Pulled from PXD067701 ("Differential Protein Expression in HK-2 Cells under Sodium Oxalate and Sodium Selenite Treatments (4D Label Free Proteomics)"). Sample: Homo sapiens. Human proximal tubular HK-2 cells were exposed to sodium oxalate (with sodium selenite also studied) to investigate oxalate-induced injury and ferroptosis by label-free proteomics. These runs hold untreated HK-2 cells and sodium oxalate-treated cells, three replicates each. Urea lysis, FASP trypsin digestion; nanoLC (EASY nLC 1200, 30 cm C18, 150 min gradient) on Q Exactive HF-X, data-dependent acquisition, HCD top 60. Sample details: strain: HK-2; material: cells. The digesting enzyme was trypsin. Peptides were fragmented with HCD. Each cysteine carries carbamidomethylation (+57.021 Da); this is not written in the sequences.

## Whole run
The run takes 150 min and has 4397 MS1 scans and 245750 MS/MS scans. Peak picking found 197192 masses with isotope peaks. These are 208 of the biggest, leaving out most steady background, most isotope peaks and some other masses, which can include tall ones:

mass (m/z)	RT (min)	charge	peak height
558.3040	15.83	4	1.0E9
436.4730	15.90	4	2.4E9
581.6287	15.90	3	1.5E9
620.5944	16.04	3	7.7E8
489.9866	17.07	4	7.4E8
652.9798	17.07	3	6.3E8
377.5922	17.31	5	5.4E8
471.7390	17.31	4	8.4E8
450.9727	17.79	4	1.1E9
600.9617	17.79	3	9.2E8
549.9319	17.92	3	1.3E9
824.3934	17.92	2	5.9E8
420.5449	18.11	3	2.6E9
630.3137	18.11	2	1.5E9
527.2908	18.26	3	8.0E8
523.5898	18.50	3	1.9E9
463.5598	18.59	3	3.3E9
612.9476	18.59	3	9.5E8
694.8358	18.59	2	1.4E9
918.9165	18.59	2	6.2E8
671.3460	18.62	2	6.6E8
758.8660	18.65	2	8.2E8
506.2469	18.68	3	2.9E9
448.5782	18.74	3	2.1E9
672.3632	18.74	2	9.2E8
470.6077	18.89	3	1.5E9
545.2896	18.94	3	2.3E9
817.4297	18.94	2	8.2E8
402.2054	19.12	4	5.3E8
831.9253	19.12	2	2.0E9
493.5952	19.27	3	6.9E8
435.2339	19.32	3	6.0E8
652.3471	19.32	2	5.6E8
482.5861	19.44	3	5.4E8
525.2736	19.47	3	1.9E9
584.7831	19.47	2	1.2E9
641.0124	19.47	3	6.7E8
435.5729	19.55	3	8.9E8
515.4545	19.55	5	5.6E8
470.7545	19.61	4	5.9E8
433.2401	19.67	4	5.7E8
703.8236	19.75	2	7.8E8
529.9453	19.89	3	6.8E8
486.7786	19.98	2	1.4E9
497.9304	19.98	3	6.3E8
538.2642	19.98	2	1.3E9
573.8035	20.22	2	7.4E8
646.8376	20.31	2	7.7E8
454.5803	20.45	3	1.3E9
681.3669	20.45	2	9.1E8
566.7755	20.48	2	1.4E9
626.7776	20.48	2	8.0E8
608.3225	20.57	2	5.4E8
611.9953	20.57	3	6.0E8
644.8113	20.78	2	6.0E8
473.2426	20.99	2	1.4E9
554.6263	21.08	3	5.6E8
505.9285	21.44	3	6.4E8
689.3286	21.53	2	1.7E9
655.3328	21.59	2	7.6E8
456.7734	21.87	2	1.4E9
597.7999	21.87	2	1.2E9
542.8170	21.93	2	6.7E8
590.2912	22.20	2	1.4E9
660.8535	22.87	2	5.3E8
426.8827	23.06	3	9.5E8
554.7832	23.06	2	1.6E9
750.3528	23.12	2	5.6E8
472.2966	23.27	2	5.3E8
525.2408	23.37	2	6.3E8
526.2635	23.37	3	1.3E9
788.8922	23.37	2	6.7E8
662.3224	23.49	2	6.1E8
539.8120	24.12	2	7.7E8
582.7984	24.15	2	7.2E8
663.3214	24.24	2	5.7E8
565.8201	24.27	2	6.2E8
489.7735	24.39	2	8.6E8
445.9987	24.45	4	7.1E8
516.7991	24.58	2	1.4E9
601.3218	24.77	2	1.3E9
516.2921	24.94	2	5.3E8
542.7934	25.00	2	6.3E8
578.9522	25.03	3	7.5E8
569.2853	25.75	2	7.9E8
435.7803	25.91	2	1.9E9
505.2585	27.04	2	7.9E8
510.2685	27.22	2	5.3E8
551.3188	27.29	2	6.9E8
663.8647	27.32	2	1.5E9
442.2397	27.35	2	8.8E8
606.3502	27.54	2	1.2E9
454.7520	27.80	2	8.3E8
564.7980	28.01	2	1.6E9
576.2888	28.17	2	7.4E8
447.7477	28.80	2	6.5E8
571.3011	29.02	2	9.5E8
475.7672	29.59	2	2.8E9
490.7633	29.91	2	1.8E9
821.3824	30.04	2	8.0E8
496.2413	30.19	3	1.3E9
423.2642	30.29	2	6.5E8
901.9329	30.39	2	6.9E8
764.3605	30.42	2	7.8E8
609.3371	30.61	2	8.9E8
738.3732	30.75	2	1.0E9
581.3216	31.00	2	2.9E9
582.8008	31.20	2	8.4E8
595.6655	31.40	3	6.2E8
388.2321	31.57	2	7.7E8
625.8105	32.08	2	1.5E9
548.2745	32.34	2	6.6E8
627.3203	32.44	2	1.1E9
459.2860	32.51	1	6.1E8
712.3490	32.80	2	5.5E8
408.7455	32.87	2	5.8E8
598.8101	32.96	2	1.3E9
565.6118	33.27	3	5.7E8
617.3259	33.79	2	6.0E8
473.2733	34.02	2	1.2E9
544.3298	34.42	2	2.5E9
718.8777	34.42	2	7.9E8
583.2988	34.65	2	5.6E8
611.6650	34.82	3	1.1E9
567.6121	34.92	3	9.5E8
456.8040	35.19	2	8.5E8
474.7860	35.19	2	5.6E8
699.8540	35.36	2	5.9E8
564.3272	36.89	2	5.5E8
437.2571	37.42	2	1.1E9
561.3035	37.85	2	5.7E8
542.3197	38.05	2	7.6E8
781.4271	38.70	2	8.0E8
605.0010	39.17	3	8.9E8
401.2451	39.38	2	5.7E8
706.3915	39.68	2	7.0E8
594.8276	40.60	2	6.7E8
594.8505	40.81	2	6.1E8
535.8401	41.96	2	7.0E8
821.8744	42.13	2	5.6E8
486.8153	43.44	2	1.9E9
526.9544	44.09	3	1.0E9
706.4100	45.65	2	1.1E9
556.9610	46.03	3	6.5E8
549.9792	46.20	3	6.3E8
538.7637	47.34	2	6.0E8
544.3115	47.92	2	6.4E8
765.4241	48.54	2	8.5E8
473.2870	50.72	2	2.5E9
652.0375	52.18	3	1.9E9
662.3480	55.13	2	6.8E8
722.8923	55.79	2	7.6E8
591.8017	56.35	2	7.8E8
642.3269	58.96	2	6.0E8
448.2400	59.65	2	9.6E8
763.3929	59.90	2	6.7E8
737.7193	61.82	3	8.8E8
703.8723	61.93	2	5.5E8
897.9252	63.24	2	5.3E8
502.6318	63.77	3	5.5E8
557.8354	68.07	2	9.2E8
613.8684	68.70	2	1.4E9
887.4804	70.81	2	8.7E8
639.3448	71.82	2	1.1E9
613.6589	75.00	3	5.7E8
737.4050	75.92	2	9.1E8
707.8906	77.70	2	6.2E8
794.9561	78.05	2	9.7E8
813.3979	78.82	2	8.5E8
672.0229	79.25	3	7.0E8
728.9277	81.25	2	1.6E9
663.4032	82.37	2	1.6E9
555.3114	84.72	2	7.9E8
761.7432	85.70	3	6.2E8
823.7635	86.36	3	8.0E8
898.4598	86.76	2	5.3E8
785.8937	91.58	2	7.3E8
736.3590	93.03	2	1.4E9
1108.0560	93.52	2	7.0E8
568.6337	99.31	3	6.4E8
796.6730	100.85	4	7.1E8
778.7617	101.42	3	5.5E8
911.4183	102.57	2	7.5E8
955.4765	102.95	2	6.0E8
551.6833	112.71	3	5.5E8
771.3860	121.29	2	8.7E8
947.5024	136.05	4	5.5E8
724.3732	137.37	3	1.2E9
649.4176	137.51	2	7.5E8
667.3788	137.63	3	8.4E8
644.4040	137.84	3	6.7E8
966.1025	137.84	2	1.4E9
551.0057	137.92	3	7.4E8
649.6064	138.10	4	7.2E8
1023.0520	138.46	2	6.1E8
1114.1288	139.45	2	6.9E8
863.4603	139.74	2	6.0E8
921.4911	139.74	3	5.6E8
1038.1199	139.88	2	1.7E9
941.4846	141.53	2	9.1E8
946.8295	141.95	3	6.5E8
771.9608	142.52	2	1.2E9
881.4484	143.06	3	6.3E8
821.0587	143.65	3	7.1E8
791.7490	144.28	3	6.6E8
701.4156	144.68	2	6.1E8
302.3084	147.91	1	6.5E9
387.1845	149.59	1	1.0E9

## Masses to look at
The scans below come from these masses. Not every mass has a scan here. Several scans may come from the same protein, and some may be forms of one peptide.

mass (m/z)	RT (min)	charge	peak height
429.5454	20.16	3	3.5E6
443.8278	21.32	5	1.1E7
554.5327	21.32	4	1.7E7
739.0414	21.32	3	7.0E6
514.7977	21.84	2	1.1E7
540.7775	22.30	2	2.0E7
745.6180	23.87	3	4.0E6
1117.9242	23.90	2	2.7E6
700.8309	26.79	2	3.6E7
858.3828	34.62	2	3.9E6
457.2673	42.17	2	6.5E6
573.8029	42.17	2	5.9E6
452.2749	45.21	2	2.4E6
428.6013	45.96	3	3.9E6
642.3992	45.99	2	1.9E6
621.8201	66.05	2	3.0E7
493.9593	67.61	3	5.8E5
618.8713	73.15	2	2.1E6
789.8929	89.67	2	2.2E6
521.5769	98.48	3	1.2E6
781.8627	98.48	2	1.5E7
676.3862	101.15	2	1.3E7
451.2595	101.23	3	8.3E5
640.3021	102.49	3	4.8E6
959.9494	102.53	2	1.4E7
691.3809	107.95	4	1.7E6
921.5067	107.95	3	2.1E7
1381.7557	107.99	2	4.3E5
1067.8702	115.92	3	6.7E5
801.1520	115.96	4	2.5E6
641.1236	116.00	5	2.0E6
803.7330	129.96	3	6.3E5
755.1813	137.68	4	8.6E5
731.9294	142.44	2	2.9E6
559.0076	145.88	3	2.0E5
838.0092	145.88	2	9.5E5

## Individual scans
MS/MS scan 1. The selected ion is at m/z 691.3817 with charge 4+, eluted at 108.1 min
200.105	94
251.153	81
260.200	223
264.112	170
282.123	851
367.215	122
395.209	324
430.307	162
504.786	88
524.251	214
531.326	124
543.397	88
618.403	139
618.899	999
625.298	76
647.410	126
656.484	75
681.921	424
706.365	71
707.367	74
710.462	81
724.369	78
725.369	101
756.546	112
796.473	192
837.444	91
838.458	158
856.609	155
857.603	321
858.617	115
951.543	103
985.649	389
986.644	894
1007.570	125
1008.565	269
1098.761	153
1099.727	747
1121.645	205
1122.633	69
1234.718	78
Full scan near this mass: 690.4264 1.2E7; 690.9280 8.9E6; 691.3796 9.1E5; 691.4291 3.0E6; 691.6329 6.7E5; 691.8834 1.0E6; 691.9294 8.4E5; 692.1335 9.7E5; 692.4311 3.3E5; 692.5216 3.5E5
Assignments:
y2: 260.200
y7: 710.462
y15^2: 796.473
b2: 200.105
Peptide call: AQVEIVTDGEEPAEMIQVLGPKPALK
Match confidence: about even
Other contenders: none found
Source protein: Macrophage-capping protein (CAPG, P40121), if the peptide is right

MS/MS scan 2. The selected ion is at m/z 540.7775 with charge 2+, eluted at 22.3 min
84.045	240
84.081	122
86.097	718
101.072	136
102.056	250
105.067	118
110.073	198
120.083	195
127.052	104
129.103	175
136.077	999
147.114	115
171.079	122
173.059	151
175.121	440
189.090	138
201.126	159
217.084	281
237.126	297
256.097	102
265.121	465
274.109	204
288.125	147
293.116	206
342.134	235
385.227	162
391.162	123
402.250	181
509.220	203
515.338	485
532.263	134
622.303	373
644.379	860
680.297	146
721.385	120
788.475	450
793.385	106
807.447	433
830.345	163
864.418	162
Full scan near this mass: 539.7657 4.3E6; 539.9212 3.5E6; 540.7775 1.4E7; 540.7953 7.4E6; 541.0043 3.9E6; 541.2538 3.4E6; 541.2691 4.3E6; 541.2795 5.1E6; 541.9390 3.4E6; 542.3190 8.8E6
Assignments:
y1: 175.121
y3: 402.250
y4: 515.338
y5: 644.379
y6: 807.447
b2: 173.059
b3: 274.109
y3-NH3: 385.227
b3-H2O: 256.097
prec-NH3^2: 532.263
int. DT-CO: 189.090
int. DT: 217.084
int. TY-CO: 237.126
int. TY: 265.121
int. YE: 293.116
immonium E-H2O: 84.045
immonium L/I: 86.097
immonium Q: 101.072
immonium E: 102.056
immonium Y: 136.077
Peptide call: GDTYELQVR
Match confidence: almost certain
Other contenders: none found
Source protein: Dolichyl-diphosphooligosaccharide--protein glycosyltransferase subunit MAGT1 (MAGT1, Q9H0U3)

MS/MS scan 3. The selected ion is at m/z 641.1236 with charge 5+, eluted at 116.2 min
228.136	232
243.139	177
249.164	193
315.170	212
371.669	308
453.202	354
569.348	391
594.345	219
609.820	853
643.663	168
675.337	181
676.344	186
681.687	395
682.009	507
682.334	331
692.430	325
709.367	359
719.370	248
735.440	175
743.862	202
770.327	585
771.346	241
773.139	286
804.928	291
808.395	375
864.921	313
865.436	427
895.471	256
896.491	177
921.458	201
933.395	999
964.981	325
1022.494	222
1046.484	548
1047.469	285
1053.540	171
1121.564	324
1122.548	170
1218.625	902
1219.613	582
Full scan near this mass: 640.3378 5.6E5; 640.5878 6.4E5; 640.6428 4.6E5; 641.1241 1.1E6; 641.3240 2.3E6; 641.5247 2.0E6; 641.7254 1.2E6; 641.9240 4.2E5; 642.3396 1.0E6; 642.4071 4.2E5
Assignments:
y4: 594.345
y5: 709.367
y7: 895.471
y9: 1121.564
y10: 1218.625
y10^2: 609.820
y11^2: 675.337
y12^2: 743.862
y13^2: 808.395
y14^2: 864.921
y15^2: 921.458
y16^2: 964.981
y16^3: 643.663
y17^3: 681.687
y18^3: 719.370
b7: 770.327
b8: 933.395
b9: 1046.484
int. LN: 228.136
int. LNS: 315.170
Peptide call: ANDHQGFYLLNSIIEHMPPESVDQYRK
Match confidence: almost certain
Other contenders: none found
Source protein: Exportin-2 (CSE1L, P55060)

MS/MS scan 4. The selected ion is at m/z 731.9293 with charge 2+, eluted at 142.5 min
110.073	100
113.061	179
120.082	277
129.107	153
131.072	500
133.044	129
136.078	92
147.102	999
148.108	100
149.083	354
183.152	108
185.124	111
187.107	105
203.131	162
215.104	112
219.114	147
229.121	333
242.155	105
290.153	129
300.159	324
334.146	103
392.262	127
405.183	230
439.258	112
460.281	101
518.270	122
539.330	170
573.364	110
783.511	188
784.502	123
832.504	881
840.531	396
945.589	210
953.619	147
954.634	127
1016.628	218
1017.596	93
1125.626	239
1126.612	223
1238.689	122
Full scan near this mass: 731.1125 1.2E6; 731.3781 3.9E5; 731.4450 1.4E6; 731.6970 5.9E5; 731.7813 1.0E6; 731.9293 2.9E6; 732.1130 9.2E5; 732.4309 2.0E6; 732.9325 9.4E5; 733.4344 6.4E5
Assignments:
y7: 832.504
y8: 945.589
y9: 1016.628
b2: 229.121
b3: 300.159
b5: 518.270
int. AFA: 290.153
int. DAF: 334.146
int. DAFA: 405.183
immonium F: 120.082
Peptide call: LDAFALPLTNLFK
Match confidence: highly likely
Other contenders: none found
Source protein: Exportin-2 (CSE1L, P55060)

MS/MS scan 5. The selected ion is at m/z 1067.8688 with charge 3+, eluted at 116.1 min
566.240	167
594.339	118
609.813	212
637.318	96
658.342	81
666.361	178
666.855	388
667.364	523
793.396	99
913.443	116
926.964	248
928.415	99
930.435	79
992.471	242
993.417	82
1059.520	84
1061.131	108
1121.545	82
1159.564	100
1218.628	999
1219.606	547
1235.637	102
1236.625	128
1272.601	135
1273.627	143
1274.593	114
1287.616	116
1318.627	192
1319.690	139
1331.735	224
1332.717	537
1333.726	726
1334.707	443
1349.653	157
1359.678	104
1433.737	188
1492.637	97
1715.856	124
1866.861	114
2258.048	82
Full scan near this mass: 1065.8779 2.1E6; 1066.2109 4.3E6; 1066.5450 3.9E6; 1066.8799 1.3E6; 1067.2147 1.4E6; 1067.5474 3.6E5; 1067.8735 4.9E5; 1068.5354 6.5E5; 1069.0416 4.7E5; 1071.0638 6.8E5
The same neutral mass as scan 3, in a different charge state and at about the same time. The peaks in common include scan 3's y4, y9, y10 and y10^2.
Assignments:
y4: 594.339
y9: 1121.545
y10: 1218.628
y10^2: 609.813
y11: 1349.653
b5: 566.240
b10: 1159.564
b11: 1273.627
b11^2: 637.318
b15: 1715.856
b16^2: 926.964
b17^2: 992.471
Peptide call: ANDHQGFYLLNSIIEHMPPESVDQYRK
Match confidence: highly likely
Other contenders: none found
Source protein: Exportin-2 (CSE1L, P55060)

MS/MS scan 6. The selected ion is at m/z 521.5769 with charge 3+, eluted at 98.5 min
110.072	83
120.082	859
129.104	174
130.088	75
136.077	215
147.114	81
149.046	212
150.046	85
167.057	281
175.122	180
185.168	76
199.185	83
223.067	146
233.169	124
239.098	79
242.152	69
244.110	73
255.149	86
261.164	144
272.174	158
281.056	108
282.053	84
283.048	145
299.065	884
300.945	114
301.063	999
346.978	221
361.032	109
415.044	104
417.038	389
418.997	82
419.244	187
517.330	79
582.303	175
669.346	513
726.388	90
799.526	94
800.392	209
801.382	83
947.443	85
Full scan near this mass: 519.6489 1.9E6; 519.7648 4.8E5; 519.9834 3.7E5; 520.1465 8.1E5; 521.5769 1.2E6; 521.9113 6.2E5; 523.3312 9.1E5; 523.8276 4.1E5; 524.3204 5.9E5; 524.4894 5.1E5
Assignments:
y1: 175.122
y2: 272.174
y3: 419.244
y4: 582.303
y5: 669.346
y6: 800.392
y7: 947.443
y2-NH3: 255.149
immonium F: 120.082
immonium Y: 136.077
Peptide call: GNESDLFMSYFPR
Match confidence: almost certain
Other contenders: none found
Source protein: Macrophage-capping protein (CAPG, P40121)

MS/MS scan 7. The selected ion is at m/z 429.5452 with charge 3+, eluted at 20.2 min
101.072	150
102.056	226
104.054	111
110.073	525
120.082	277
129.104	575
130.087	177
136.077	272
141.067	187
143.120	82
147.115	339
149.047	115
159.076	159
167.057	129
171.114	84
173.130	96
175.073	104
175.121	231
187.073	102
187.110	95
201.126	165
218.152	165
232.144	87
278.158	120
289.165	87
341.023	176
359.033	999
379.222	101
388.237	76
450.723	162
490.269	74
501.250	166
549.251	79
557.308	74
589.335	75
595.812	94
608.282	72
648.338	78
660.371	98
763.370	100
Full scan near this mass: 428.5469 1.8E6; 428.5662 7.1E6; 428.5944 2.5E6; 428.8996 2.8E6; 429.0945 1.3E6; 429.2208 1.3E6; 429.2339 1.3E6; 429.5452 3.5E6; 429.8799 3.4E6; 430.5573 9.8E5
Assignments:
y1: 147.115
y2: 278.158
y5: 648.338
y6: 763.370
y7^2: 450.723
y8^2: 501.250
y10^2: 608.282
b2: 187.073
y1-H2O: 129.104
y1-NH3: 130.087
a2: 159.076
immonium Q: 101.072
immonium E: 102.056
immonium M: 104.054
immonium H: 110.073
Peptide call: ADVTHDLQEMK
Match confidence: almost certain
Other contenders: none found
Source protein: Solute carrier family 2, facilitated glucose transporter member 1 (SLC2A1, P11166)

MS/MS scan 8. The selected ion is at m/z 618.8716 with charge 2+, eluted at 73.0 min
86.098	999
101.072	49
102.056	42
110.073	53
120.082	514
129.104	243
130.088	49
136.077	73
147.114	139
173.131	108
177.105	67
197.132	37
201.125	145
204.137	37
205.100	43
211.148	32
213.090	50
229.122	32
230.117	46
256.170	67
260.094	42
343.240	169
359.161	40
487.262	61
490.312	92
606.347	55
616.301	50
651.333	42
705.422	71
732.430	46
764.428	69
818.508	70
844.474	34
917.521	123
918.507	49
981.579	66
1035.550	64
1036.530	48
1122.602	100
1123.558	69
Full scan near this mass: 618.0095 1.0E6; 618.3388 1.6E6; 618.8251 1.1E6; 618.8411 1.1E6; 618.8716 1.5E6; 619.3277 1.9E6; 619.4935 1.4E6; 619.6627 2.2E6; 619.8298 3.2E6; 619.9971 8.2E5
Assignments:
y1: 147.114
y6: 606.347
y7: 705.422
y8: 818.508
y9: 981.579
b3: 256.170
b7: 732.430
y1-H2O: 129.104
y1-NH3: 130.088
immonium L/I: 86.098
immonium Y: 136.077
Peptide call: AAIYLVTSLASK
Match confidence: almost certain
Other contenders: none found
Source protein: Exportin-2 (CSE1L, P55060)

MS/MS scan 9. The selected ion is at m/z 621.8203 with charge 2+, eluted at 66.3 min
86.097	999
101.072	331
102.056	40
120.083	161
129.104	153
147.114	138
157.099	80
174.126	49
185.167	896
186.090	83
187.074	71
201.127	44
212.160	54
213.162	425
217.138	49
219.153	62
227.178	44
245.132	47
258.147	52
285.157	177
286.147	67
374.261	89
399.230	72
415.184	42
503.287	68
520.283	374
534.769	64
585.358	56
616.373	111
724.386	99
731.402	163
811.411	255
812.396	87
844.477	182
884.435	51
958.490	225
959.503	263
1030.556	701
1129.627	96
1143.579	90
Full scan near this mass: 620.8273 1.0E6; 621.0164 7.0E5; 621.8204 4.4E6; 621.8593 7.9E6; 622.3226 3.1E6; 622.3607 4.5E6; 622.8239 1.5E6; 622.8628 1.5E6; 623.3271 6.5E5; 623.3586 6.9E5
Assignments:
y1: 147.114
y4: 520.283
y6: 724.386
y7: 811.411
y8: 958.490
y10: 1143.579
b2: 157.099
b3: 285.157
y2-H2O: 258.147
y9-H2O^2: 534.769
a2: 129.104
immonium Q: 101.072
immonium E: 102.056
immonium F: 120.083
Peptide call: VGQFSGFPFEK
Match confidence: almost certain
Other contenders: none found
Source protein: Protein DEK (DEK, P35659)

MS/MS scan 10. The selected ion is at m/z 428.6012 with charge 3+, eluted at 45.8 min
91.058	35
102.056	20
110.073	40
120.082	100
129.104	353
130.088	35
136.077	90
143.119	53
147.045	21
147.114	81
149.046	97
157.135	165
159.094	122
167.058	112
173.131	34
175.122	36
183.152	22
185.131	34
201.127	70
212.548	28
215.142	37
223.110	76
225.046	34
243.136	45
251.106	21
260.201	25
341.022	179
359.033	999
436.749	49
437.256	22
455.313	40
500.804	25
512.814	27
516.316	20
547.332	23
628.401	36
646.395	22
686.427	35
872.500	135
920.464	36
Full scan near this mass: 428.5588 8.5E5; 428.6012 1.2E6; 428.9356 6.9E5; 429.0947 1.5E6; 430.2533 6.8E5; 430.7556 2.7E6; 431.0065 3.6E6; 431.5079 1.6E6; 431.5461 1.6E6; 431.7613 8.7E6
Assignments:
y1: 147.114
y2: 260.201
y4: 547.332
y5: 646.395
y7: 872.500
y7^2: 436.749
y8^2: 500.804
b2: 185.131
y1-H2O: 129.104
y1-NH3: 130.088
y5-H2O: 628.401
a2: 157.135
immonium E: 102.056
immonium W: 159.094
Peptide call: ALVKPEVWTLK
Match confidence: almost certain
Other contenders: none found
Source protein: Proteasome activator complex subunit 2 (PSME2, Q9UL46)

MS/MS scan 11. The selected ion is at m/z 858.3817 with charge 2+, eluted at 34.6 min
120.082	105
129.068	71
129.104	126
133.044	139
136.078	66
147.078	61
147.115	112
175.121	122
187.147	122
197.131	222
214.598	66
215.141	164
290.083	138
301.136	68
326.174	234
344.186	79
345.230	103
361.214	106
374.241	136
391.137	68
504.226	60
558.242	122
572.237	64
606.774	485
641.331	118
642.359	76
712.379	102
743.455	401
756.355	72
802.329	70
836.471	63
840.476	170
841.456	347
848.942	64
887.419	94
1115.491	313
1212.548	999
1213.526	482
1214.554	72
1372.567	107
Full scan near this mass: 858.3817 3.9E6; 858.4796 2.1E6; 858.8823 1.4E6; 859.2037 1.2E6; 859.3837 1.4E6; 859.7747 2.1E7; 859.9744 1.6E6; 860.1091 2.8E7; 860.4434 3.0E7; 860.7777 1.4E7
Assignments:
y1: 147.115
y5: 641.331
y6: 756.355
y9: 1115.491
y9^2: 558.242
y10: 1212.548
y10^2: 606.774
y11: 1372.567
b2: 215.141
b3: 344.186
b4: 504.226
y1-H2O: 129.104
b2-H2O: 197.131
b3-H2O: 326.174
a2: 187.147
int. EC: 290.083
immonium C(cam): 133.044
immonium Y: 136.078
Peptide call: LTECPPMMDTEYTK
Match confidence: highly likely
Other contenders: none found
Source protein: Exportin-2 (CSE1L, P55060)

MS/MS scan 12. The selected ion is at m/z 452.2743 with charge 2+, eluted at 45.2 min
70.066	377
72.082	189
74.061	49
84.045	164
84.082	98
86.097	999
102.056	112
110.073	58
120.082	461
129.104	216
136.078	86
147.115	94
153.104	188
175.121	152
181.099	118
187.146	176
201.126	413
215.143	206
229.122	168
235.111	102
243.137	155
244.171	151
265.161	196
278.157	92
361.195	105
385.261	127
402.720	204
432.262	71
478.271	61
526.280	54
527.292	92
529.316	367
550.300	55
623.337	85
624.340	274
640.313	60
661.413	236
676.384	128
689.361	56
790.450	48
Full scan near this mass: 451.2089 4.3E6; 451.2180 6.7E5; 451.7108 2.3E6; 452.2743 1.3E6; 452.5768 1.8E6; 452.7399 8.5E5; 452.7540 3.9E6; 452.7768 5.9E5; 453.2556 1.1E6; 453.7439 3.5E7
Assignments: -
Peptide call: no confident match

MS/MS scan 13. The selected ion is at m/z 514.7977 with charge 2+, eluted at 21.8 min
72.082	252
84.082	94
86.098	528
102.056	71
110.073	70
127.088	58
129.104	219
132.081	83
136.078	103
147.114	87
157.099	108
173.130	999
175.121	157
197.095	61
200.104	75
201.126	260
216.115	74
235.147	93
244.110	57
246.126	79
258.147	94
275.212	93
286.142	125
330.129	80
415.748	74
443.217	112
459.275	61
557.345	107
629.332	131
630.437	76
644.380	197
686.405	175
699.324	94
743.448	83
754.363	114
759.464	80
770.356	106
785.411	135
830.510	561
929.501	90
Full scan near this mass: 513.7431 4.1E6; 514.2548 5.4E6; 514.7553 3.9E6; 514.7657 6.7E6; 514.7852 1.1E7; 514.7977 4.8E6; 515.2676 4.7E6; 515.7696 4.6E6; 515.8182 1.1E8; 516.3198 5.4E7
Assignments:
y1: 175.121
y5: 557.345
y6: 644.380
y7: 743.448
b2: 157.099
b3: 286.142
a2: 129.104
a3: 258.147
immonium V: 72.082
immonium L/I: 86.098
immonium E: 102.056
Peptide call: VGEVSPTALR
Match confidence: almost certain
Other contenders: none found
Source protein: Solute carrier family 2, facilitated glucose transporter member 1 (SLC2A1, P11166)

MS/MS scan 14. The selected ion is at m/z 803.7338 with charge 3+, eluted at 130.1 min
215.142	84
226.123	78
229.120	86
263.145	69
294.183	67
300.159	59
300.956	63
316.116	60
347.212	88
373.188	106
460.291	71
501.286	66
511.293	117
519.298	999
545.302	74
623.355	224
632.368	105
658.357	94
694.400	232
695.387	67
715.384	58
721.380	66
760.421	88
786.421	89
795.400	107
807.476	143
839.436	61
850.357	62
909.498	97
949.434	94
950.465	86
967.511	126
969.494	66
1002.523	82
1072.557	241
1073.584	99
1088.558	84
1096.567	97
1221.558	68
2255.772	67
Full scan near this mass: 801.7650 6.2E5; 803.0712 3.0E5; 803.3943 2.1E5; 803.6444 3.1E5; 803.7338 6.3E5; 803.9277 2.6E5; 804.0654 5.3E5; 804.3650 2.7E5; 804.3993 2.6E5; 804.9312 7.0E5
Assignments:
y3: 347.212
y4: 460.291
y5: 623.355
y6: 694.400
y7: 807.476
y8: 967.511
y9: 1096.567
b2: 215.142
y8-NH3: 950.465
int. EEG: 316.116
Peptide call: LTLDSEEEGPLEECLAYLTAR
Match confidence: highly likely
Other contenders: none found
Source protein: FAD synthase (FLAD1, Q8NFF5)

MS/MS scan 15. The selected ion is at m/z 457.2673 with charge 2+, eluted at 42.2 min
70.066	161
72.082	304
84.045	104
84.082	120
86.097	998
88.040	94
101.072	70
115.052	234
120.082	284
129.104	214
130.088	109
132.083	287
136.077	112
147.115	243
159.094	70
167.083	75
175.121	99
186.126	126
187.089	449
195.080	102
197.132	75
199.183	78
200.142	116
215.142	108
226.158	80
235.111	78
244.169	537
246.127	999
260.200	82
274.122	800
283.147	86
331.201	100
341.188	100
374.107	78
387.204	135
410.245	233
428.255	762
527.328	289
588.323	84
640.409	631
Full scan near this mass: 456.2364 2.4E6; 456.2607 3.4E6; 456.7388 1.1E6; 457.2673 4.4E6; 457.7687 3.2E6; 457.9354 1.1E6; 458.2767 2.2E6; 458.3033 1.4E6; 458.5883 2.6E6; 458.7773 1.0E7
Assignments:
y1: 147.115
y2: 244.169
y3: 331.201
y4: 428.255
y5: 527.328
y6: 640.409
b2: 274.122
b3: 387.204
y1-H2O: 129.104
y1-NH3: 130.088
y2-H2O: 226.158
y4-H2O: 410.245
a2: 246.127
int. VP: 197.132
immonium P: 70.066
immonium V: 72.082
immonium K-NH3: 84.082
immonium L/I: 86.097
immonium W: 159.094
Peptide call: SWLVPSPK
Match confidence: almost certain
Other contenders: none found
Source protein: Inactive hydroxysteroid dehydrogenase-like protein 1 (HSDL1, Q3SXM5)

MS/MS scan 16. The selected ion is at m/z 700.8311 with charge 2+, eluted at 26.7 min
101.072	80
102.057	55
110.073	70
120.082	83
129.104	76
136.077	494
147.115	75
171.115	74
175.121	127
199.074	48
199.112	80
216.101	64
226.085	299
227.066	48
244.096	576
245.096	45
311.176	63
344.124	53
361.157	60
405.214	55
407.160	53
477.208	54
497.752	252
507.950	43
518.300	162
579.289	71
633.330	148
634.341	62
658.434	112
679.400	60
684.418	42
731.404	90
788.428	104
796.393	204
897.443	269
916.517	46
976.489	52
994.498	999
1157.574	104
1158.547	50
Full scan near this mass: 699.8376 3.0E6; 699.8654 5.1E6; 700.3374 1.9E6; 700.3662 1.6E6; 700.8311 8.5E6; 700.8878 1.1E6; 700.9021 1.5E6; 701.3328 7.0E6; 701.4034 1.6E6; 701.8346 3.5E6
Assignments:
y1: 175.121
y3: 405.214
y4: 518.300
y5: 633.330
y6: 796.393
y7: 897.443
y8: 994.498
y8^2: 497.752
y9^2: 579.289
b2: 244.096
b3: 407.160
y8-H2O: 976.489
b2-H2O: 226.085
b2-NH3: 227.066
a1: 102.057
a2: 216.101
int. PT-CO: 171.115
int. PT: 199.112
immonium Y: 136.077
Peptide call: ENYPTYDLTER
Match confidence: almost certain
Other contenders: none found
Source protein: Protein DEK (DEK, P35659)

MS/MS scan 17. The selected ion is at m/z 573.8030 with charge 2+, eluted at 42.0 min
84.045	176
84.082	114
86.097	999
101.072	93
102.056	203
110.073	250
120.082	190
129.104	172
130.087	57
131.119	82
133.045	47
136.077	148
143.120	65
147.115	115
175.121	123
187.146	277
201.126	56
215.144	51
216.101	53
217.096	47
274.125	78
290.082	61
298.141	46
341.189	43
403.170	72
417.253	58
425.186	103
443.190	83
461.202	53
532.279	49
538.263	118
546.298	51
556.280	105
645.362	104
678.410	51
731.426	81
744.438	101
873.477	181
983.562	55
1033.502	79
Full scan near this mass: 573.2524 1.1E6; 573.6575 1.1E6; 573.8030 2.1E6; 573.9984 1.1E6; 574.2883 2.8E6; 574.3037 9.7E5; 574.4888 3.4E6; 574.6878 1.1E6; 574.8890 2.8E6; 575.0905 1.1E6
Assignments:
y1: 175.121
y3: 417.253
y4: 532.279
y5: 645.362
y6: 744.438
y7: 873.477
y8: 1033.502
b2: 274.125
b3: 403.170
immonium E-H2O: 84.045
immonium L/I: 86.097
immonium E: 102.056
immonium C(cam): 133.045
Peptide call: ICEVLDLER
Match confidence: almost certain
Other contenders: none found
Source protein: Protein DEK (DEK, P35659)

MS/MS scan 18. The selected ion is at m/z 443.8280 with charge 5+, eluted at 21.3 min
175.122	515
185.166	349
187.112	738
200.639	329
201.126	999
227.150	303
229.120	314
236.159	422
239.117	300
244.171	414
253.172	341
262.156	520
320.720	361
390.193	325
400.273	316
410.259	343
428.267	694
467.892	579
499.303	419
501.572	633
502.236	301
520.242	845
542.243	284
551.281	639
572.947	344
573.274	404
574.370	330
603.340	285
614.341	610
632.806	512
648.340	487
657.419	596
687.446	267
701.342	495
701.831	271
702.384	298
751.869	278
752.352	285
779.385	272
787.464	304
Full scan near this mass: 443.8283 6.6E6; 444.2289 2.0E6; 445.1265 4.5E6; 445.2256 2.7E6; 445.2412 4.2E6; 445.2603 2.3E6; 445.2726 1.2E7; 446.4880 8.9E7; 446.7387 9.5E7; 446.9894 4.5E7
Assignments:
y1: 175.122
y2: 262.156
y4: 520.242
y5: 648.340
y6: 779.385
y6^2: 390.193
y10^2: 632.806
y11^3: 467.892
y12^2: 751.869
y12^3: 501.572
y14^3: 572.947
y18^3: 701.342
b4: 428.267
b5: 499.303
b6: 614.341
y4-H2O: 502.236
b2-NH3: 253.172
b4-H2O: 410.259
a4: 400.273
Peptide call: LRGTADVTHDLQEMKEESR
Match confidence: almost certain
Other contenders: none found
Source protein: Solute carrier family 2, facilitated glucose transporter member 1 (SLC2A1, P11166)

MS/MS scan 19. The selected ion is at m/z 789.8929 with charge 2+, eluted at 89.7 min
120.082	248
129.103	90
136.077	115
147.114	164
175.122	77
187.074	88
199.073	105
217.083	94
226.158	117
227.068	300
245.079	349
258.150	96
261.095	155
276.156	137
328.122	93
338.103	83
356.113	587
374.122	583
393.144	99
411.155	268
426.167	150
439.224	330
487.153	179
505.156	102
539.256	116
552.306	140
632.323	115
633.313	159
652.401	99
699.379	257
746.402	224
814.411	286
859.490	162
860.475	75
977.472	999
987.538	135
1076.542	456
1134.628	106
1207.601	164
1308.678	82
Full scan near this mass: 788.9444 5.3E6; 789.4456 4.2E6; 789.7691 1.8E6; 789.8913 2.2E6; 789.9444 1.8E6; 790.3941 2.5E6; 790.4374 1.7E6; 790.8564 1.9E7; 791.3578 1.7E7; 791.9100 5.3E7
Assignments:
y1: 175.122
y5: 633.313
y6: 746.402
y7: 859.490
y8: 987.538
y9: 1134.628
y10^2: 632.323
b2: 187.074
immonium F: 120.082
Peptide call: ADEEFQILANSWR
Match confidence: almost certain
Other contenders: none found
Source protein: Dolichyl-diphosphooligosaccharide--protein glycosyltransferase subunit MAGT1 (MAGT1, Q9H0U3)

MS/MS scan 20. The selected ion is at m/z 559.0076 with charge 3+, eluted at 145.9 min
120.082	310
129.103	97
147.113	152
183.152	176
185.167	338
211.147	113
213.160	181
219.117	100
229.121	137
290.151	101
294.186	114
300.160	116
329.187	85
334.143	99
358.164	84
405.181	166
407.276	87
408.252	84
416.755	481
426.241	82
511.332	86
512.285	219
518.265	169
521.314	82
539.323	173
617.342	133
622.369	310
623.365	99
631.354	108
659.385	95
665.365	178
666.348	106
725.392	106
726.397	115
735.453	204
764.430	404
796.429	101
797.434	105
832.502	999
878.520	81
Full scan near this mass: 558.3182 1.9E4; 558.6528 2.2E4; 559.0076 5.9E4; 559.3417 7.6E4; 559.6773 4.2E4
Assignments:
y1: 147.113
y2: 294.186
y3: 407.276
y4: 521.314
y5: 622.369
y6: 735.453
y7: 832.502
y7^2: 416.755
b2: 213.160
b6: 659.385
y1-H2O: 129.103
a2: 185.167
int. LP-CO: 183.152
int. LP: 211.147
int. AF: 219.117
int. LD: 229.121
int. AFA: 290.151
int. LDA: 300.160
int. LTN: 329.187
int. DAF: 334.143
int. DAFA: 405.181
int. PLTN: 426.241
int. PLTNL: 539.323
immonium F: 120.082
Peptide call: LVLDAFALPLTNLFK
Match confidence: almost certain
Other contenders: none found
Source protein: Exportin-2 (CSE1L, P55060)

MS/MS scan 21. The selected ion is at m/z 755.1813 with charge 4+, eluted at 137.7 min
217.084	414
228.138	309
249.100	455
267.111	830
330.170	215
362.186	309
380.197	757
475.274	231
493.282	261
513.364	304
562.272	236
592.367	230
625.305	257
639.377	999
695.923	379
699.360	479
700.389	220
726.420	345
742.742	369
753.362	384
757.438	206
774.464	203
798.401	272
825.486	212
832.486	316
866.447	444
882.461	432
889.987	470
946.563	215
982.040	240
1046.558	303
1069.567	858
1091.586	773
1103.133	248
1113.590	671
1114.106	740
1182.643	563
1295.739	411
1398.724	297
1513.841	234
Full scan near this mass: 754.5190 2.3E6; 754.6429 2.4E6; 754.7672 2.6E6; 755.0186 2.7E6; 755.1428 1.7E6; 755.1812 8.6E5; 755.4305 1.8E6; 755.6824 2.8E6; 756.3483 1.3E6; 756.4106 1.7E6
Assignments:
y5: 562.272
y7: 798.401
y20^2: 1113.590
y20^3: 742.742
b2: 267.111
b3: 380.197
b4: 493.282
b2-H2O: 249.100
b3-H2O: 362.186
b4-H2O: 475.274
b7-H2O: 774.464
int. ESI: 330.170
Peptide call: EHLLVSIPLLINHLQAESIVVHTYAAH
Match confidence: about even
Other contenders: none found
Source protein: Exportin-2 (CSE1L, P55060), if the peptide is right

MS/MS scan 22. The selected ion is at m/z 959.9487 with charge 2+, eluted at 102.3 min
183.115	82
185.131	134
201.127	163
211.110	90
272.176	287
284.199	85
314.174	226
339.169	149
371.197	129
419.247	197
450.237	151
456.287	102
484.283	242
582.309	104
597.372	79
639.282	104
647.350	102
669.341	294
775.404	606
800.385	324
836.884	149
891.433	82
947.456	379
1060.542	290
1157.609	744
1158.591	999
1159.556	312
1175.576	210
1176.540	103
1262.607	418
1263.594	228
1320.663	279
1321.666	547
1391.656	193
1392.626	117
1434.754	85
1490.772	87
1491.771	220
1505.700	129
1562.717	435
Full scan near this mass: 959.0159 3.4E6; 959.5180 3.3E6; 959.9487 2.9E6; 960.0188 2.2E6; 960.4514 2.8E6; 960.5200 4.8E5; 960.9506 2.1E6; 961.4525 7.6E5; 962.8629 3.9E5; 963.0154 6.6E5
Against scan 6, this peptide measures about 356.17 Da heavier. Recurring here: scan 6's y2, y3, y4, y5, y6 and y7.
Assignments:
y2: 272.176
y3: 419.247
y4: 582.309
y5: 669.341
y6: 800.385
y7: 947.456
y8: 1060.542
y9: 1175.576
y10: 1262.607
y11: 1391.656
y12: 1505.700
y13: 1562.717
y14-H2O^2: 836.884
b2-H2O: 211.110
b3-H2O: 339.169
b6-H2O: 639.282
a2: 201.127
Peptide call: EVQGNESDLFMSYFPR
Match confidence: almost certain
Other contenders: none found
Source protein: Macrophage-capping protein (CAPG, P40121)

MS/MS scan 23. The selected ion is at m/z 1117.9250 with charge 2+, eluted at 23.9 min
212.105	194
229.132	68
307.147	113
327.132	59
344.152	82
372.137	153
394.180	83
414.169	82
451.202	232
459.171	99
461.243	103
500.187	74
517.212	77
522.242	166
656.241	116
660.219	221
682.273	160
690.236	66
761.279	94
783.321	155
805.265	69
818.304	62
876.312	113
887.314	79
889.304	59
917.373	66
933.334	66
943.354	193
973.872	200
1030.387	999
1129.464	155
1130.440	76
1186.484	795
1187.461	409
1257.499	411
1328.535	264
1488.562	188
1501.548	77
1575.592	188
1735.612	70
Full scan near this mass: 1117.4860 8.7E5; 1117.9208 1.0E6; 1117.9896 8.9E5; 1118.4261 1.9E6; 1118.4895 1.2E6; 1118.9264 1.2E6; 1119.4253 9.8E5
Assignments:
y2: 307.147
y3: 394.180
y4: 451.202
y5: 522.242
y6: 682.273
y7: 783.321
y8: 943.354
y9: 1030.387
y10: 1129.464
y11: 1186.484
y18^2: 973.872
b4: 500.187
b5: 660.219
int. PN: 212.105
int. DPN: 327.132
int. PNC: 372.137
int. PNCS: 459.171
Peptide call: (ac)-MDPNCSCAAGVSCTCAGSCK
Match confidence: almost certain
Other contenders: none found
Source protein: Metallothionein-1F (MT1F, P04733)

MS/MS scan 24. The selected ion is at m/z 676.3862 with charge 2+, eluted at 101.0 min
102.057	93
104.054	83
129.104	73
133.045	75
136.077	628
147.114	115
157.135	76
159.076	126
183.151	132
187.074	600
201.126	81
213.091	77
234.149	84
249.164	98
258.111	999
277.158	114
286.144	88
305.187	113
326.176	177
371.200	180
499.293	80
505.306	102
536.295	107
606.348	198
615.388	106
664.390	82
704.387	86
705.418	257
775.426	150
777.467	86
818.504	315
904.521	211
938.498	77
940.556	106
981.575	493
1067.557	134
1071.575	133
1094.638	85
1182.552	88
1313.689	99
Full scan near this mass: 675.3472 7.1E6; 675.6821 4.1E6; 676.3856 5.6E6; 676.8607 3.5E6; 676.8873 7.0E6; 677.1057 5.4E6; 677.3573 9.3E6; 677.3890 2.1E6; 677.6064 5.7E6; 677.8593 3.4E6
Compared with scan 8, this peptide measures about 115.03 Da heavier. Shared peaks include that scan's y1, y6, y7, y8 and y9. Shifted by that mass: scan 8's b3 to 371.200 (b4 here).
Assignments:
y1: 147.114
y2: 234.149
y3: 305.187
y5: 505.306
y6: 606.348
y7: 705.418
y8: 818.504
y9: 981.575
y10: 1094.638
b2: 187.074
b3: 258.111
b4: 371.200
y1-H2O: 129.104
a2: 159.076
int. VT: 201.126
int. IY-CO: 249.164
int. IY: 277.158
immonium Y: 136.077
Peptide call: DAAIYLVTSLASK
Match confidence: almost certain
Other contenders: none found
Source protein: Exportin-2 (CSE1L, P55060)
Probable co-eluting peptide: KHGLEVIYMIEPIDEYCVQQLK, 4+, precursor 677.11. Ions: y5 615.388, b7 777.467, b9 1071.575, y9 1182.552

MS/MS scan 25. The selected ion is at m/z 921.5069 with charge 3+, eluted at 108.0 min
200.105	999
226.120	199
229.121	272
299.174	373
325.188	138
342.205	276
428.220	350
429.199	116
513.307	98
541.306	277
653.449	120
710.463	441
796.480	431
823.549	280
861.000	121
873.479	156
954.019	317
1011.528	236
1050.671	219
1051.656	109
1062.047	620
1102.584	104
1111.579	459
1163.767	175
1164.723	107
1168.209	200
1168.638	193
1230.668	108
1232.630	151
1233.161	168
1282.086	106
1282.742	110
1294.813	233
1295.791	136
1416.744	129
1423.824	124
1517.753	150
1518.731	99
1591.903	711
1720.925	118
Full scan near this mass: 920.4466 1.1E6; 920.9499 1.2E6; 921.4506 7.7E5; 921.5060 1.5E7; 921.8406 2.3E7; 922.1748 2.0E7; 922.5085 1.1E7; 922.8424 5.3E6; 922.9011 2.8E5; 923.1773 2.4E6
Assignments:
y6: 653.449
y7: 710.463
y8: 823.549
y10: 1050.671
y11: 1163.767
y12: 1294.813
y13: 1423.824
y15: 1591.903
y15^2: 796.480
y16^2: 861.000
y18^2: 954.019
y19^2: 1011.528
y20^2: 1062.047
y21^2: 1111.579
y23^2: 1232.630
b2: 200.105
b3: 299.174
b4: 428.220
b5: 541.306
y21-H2O^2: 1102.584
a5: 513.307
int. VE: 229.121
int. VEI: 342.205
Peptide call: AQVEIVTDGEEPAEMIQVLGPKPALK
Match confidence: almost certain
Other contenders: none found
Source protein: Macrophage-capping protein (CAPG, P40121)

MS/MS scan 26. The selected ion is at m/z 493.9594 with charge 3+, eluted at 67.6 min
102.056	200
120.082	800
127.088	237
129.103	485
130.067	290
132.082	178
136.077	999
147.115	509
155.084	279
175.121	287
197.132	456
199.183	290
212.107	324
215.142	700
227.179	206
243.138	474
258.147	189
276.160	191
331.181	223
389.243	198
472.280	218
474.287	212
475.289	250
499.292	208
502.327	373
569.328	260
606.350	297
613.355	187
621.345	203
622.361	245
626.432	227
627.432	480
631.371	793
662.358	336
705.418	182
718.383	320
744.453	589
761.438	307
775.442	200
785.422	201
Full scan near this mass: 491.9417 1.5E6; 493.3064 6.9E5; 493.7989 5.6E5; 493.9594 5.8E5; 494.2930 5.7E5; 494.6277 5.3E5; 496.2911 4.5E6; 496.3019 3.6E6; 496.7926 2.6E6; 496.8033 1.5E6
Relative to scan 24, this peptide measures about 128.10 Da heavier. Recurring here: that scan's y1, y6 and y7. Shifted by that mass: scan 24's b4 to 499.292 (b5 here).
Assignments:
y1: 147.115
y6: 606.350
y7: 705.418
b5: 499.292
b6: 662.358
b7: 775.442
y1-H2O: 129.103
immonium Y: 136.077
Peptide call: KDAAIYLVTSLASK
Match confidence: highly likely
Other contenders: none found
Source protein: Exportin-2 (CSE1L, P55060)

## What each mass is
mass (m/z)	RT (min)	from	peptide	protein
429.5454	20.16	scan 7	ADVTHDLQEMK	SLC2A1
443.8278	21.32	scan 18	LRGTADVTHDLQEMKEESR	SLC2A1
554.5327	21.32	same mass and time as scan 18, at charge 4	LRGTADVTHDLQEMKEESR	SLC2A1
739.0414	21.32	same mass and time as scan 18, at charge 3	LRGTADVTHDLQEMKEESR	SLC2A1
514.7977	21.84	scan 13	VGEVSPTALR	SLC2A1
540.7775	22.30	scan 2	GDTYELQVR	MAGT1
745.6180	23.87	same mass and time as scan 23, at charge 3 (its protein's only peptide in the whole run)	(ac)-MDPNCSCAAGVSCTCAGSCK	MT1F (rests on one peptide)
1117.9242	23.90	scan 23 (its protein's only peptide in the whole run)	(ac)-MDPNCSCAAGVSCTCAGSCK	MT1F (rests on one peptide)
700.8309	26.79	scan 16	ENYPTYDLTER	DEK
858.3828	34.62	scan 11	LTECPPMMDTEYTK	CSE1L
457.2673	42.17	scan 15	SWLVPSPK	HSDL1
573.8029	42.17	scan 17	ICEVLDLER	DEK
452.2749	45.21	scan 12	no label	-
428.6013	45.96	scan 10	ALVKPEVWTLK	PSME2
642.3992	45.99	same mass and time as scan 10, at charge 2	ALVKPEVWTLK	PSME2
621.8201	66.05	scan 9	VGQFSGFPFEK	DEK
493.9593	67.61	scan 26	KDAAIYLVTSLASK	CSE1L
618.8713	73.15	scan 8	AAIYLVTSLASK	CSE1L
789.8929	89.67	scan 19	ADEEFQILANSWR	MAGT1
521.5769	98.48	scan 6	GNESDLFMSYFPR	CAPG
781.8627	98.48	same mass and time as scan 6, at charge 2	GNESDLFMSYFPR	CAPG
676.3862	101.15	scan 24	DAAIYLVTSLASK	CSE1L
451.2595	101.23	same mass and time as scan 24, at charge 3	DAAIYLVTSLASK	CSE1L
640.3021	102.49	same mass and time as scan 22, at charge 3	EVQGNESDLFMSYFPR	CAPG
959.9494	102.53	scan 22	EVQGNESDLFMSYFPR	CAPG
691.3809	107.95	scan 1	AQVEIVTDGEEPAEMIQVLGPKPALK (uncertain)	CAPG, if the peptide is right
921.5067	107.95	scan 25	AQVEIVTDGEEPAEMIQVLGPKPALK	CAPG
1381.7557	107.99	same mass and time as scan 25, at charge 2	AQVEIVTDGEEPAEMIQVLGPKPALK	CAPG
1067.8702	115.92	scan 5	ANDHQGFYLLNSIIEHMPPESVDQYRK	CSE1L
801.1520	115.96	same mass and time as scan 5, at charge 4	ANDHQGFYLLNSIIEHMPPESVDQYRK	CSE1L
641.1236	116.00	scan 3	ANDHQGFYLLNSIIEHMPPESVDQYRK	CSE1L
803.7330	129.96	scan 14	LTLDSEEEGPLEECLAYLTAR	FLAD1
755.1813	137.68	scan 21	EHLLVSIPLLINHLQAESIVVHTYAAH (uncertain)	CSE1L, if the peptide is right
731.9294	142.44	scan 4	LDAFALPLTNLFK	CSE1L
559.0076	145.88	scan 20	LVLDAFALPLTNLFK	CSE1L
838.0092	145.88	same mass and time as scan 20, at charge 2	LVLDAFALPLTNLFK	CSE1L

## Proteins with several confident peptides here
- Scans 2 and 19: 2 peptides of Dolichyl-diphosphooligosaccharide--protein glycosyltransferase subunit MAGT1 (MAGT1, Q9H0U3). These scans cover residues 93-105 and 151-159 of its 335 residues.
- Scans 3, 4, 5, 8, 11, 20, 24 and 26: 7 peptides of Exportin-2 (CSE1L, P55060). These scans cover residues 175-189, 427-440, 742-768 and 850-863 of its 971 residues. Scan 21 may belong here too.
- Scans 6, 22 and 25: 3 peptides of Macrophage-capping protein (CAPG, P40121). These scans cover residues 97-112 and 206-231 of its 348 residues. Scan 1 may belong here too.
- Scans 7, 13 and 18: 3 peptides of Solute carrier family 2, facilitated glucose transporter member 1 (SLC2A1, P11166). These scans cover residues 144-153 and 231-249 of its 492 residues.
- Scans 9, 16 and 17: 3 peptides of Protein DEK (DEK, P35659). These scans cover residues 127-137, 160-168 and 352-362 of its 375 residues.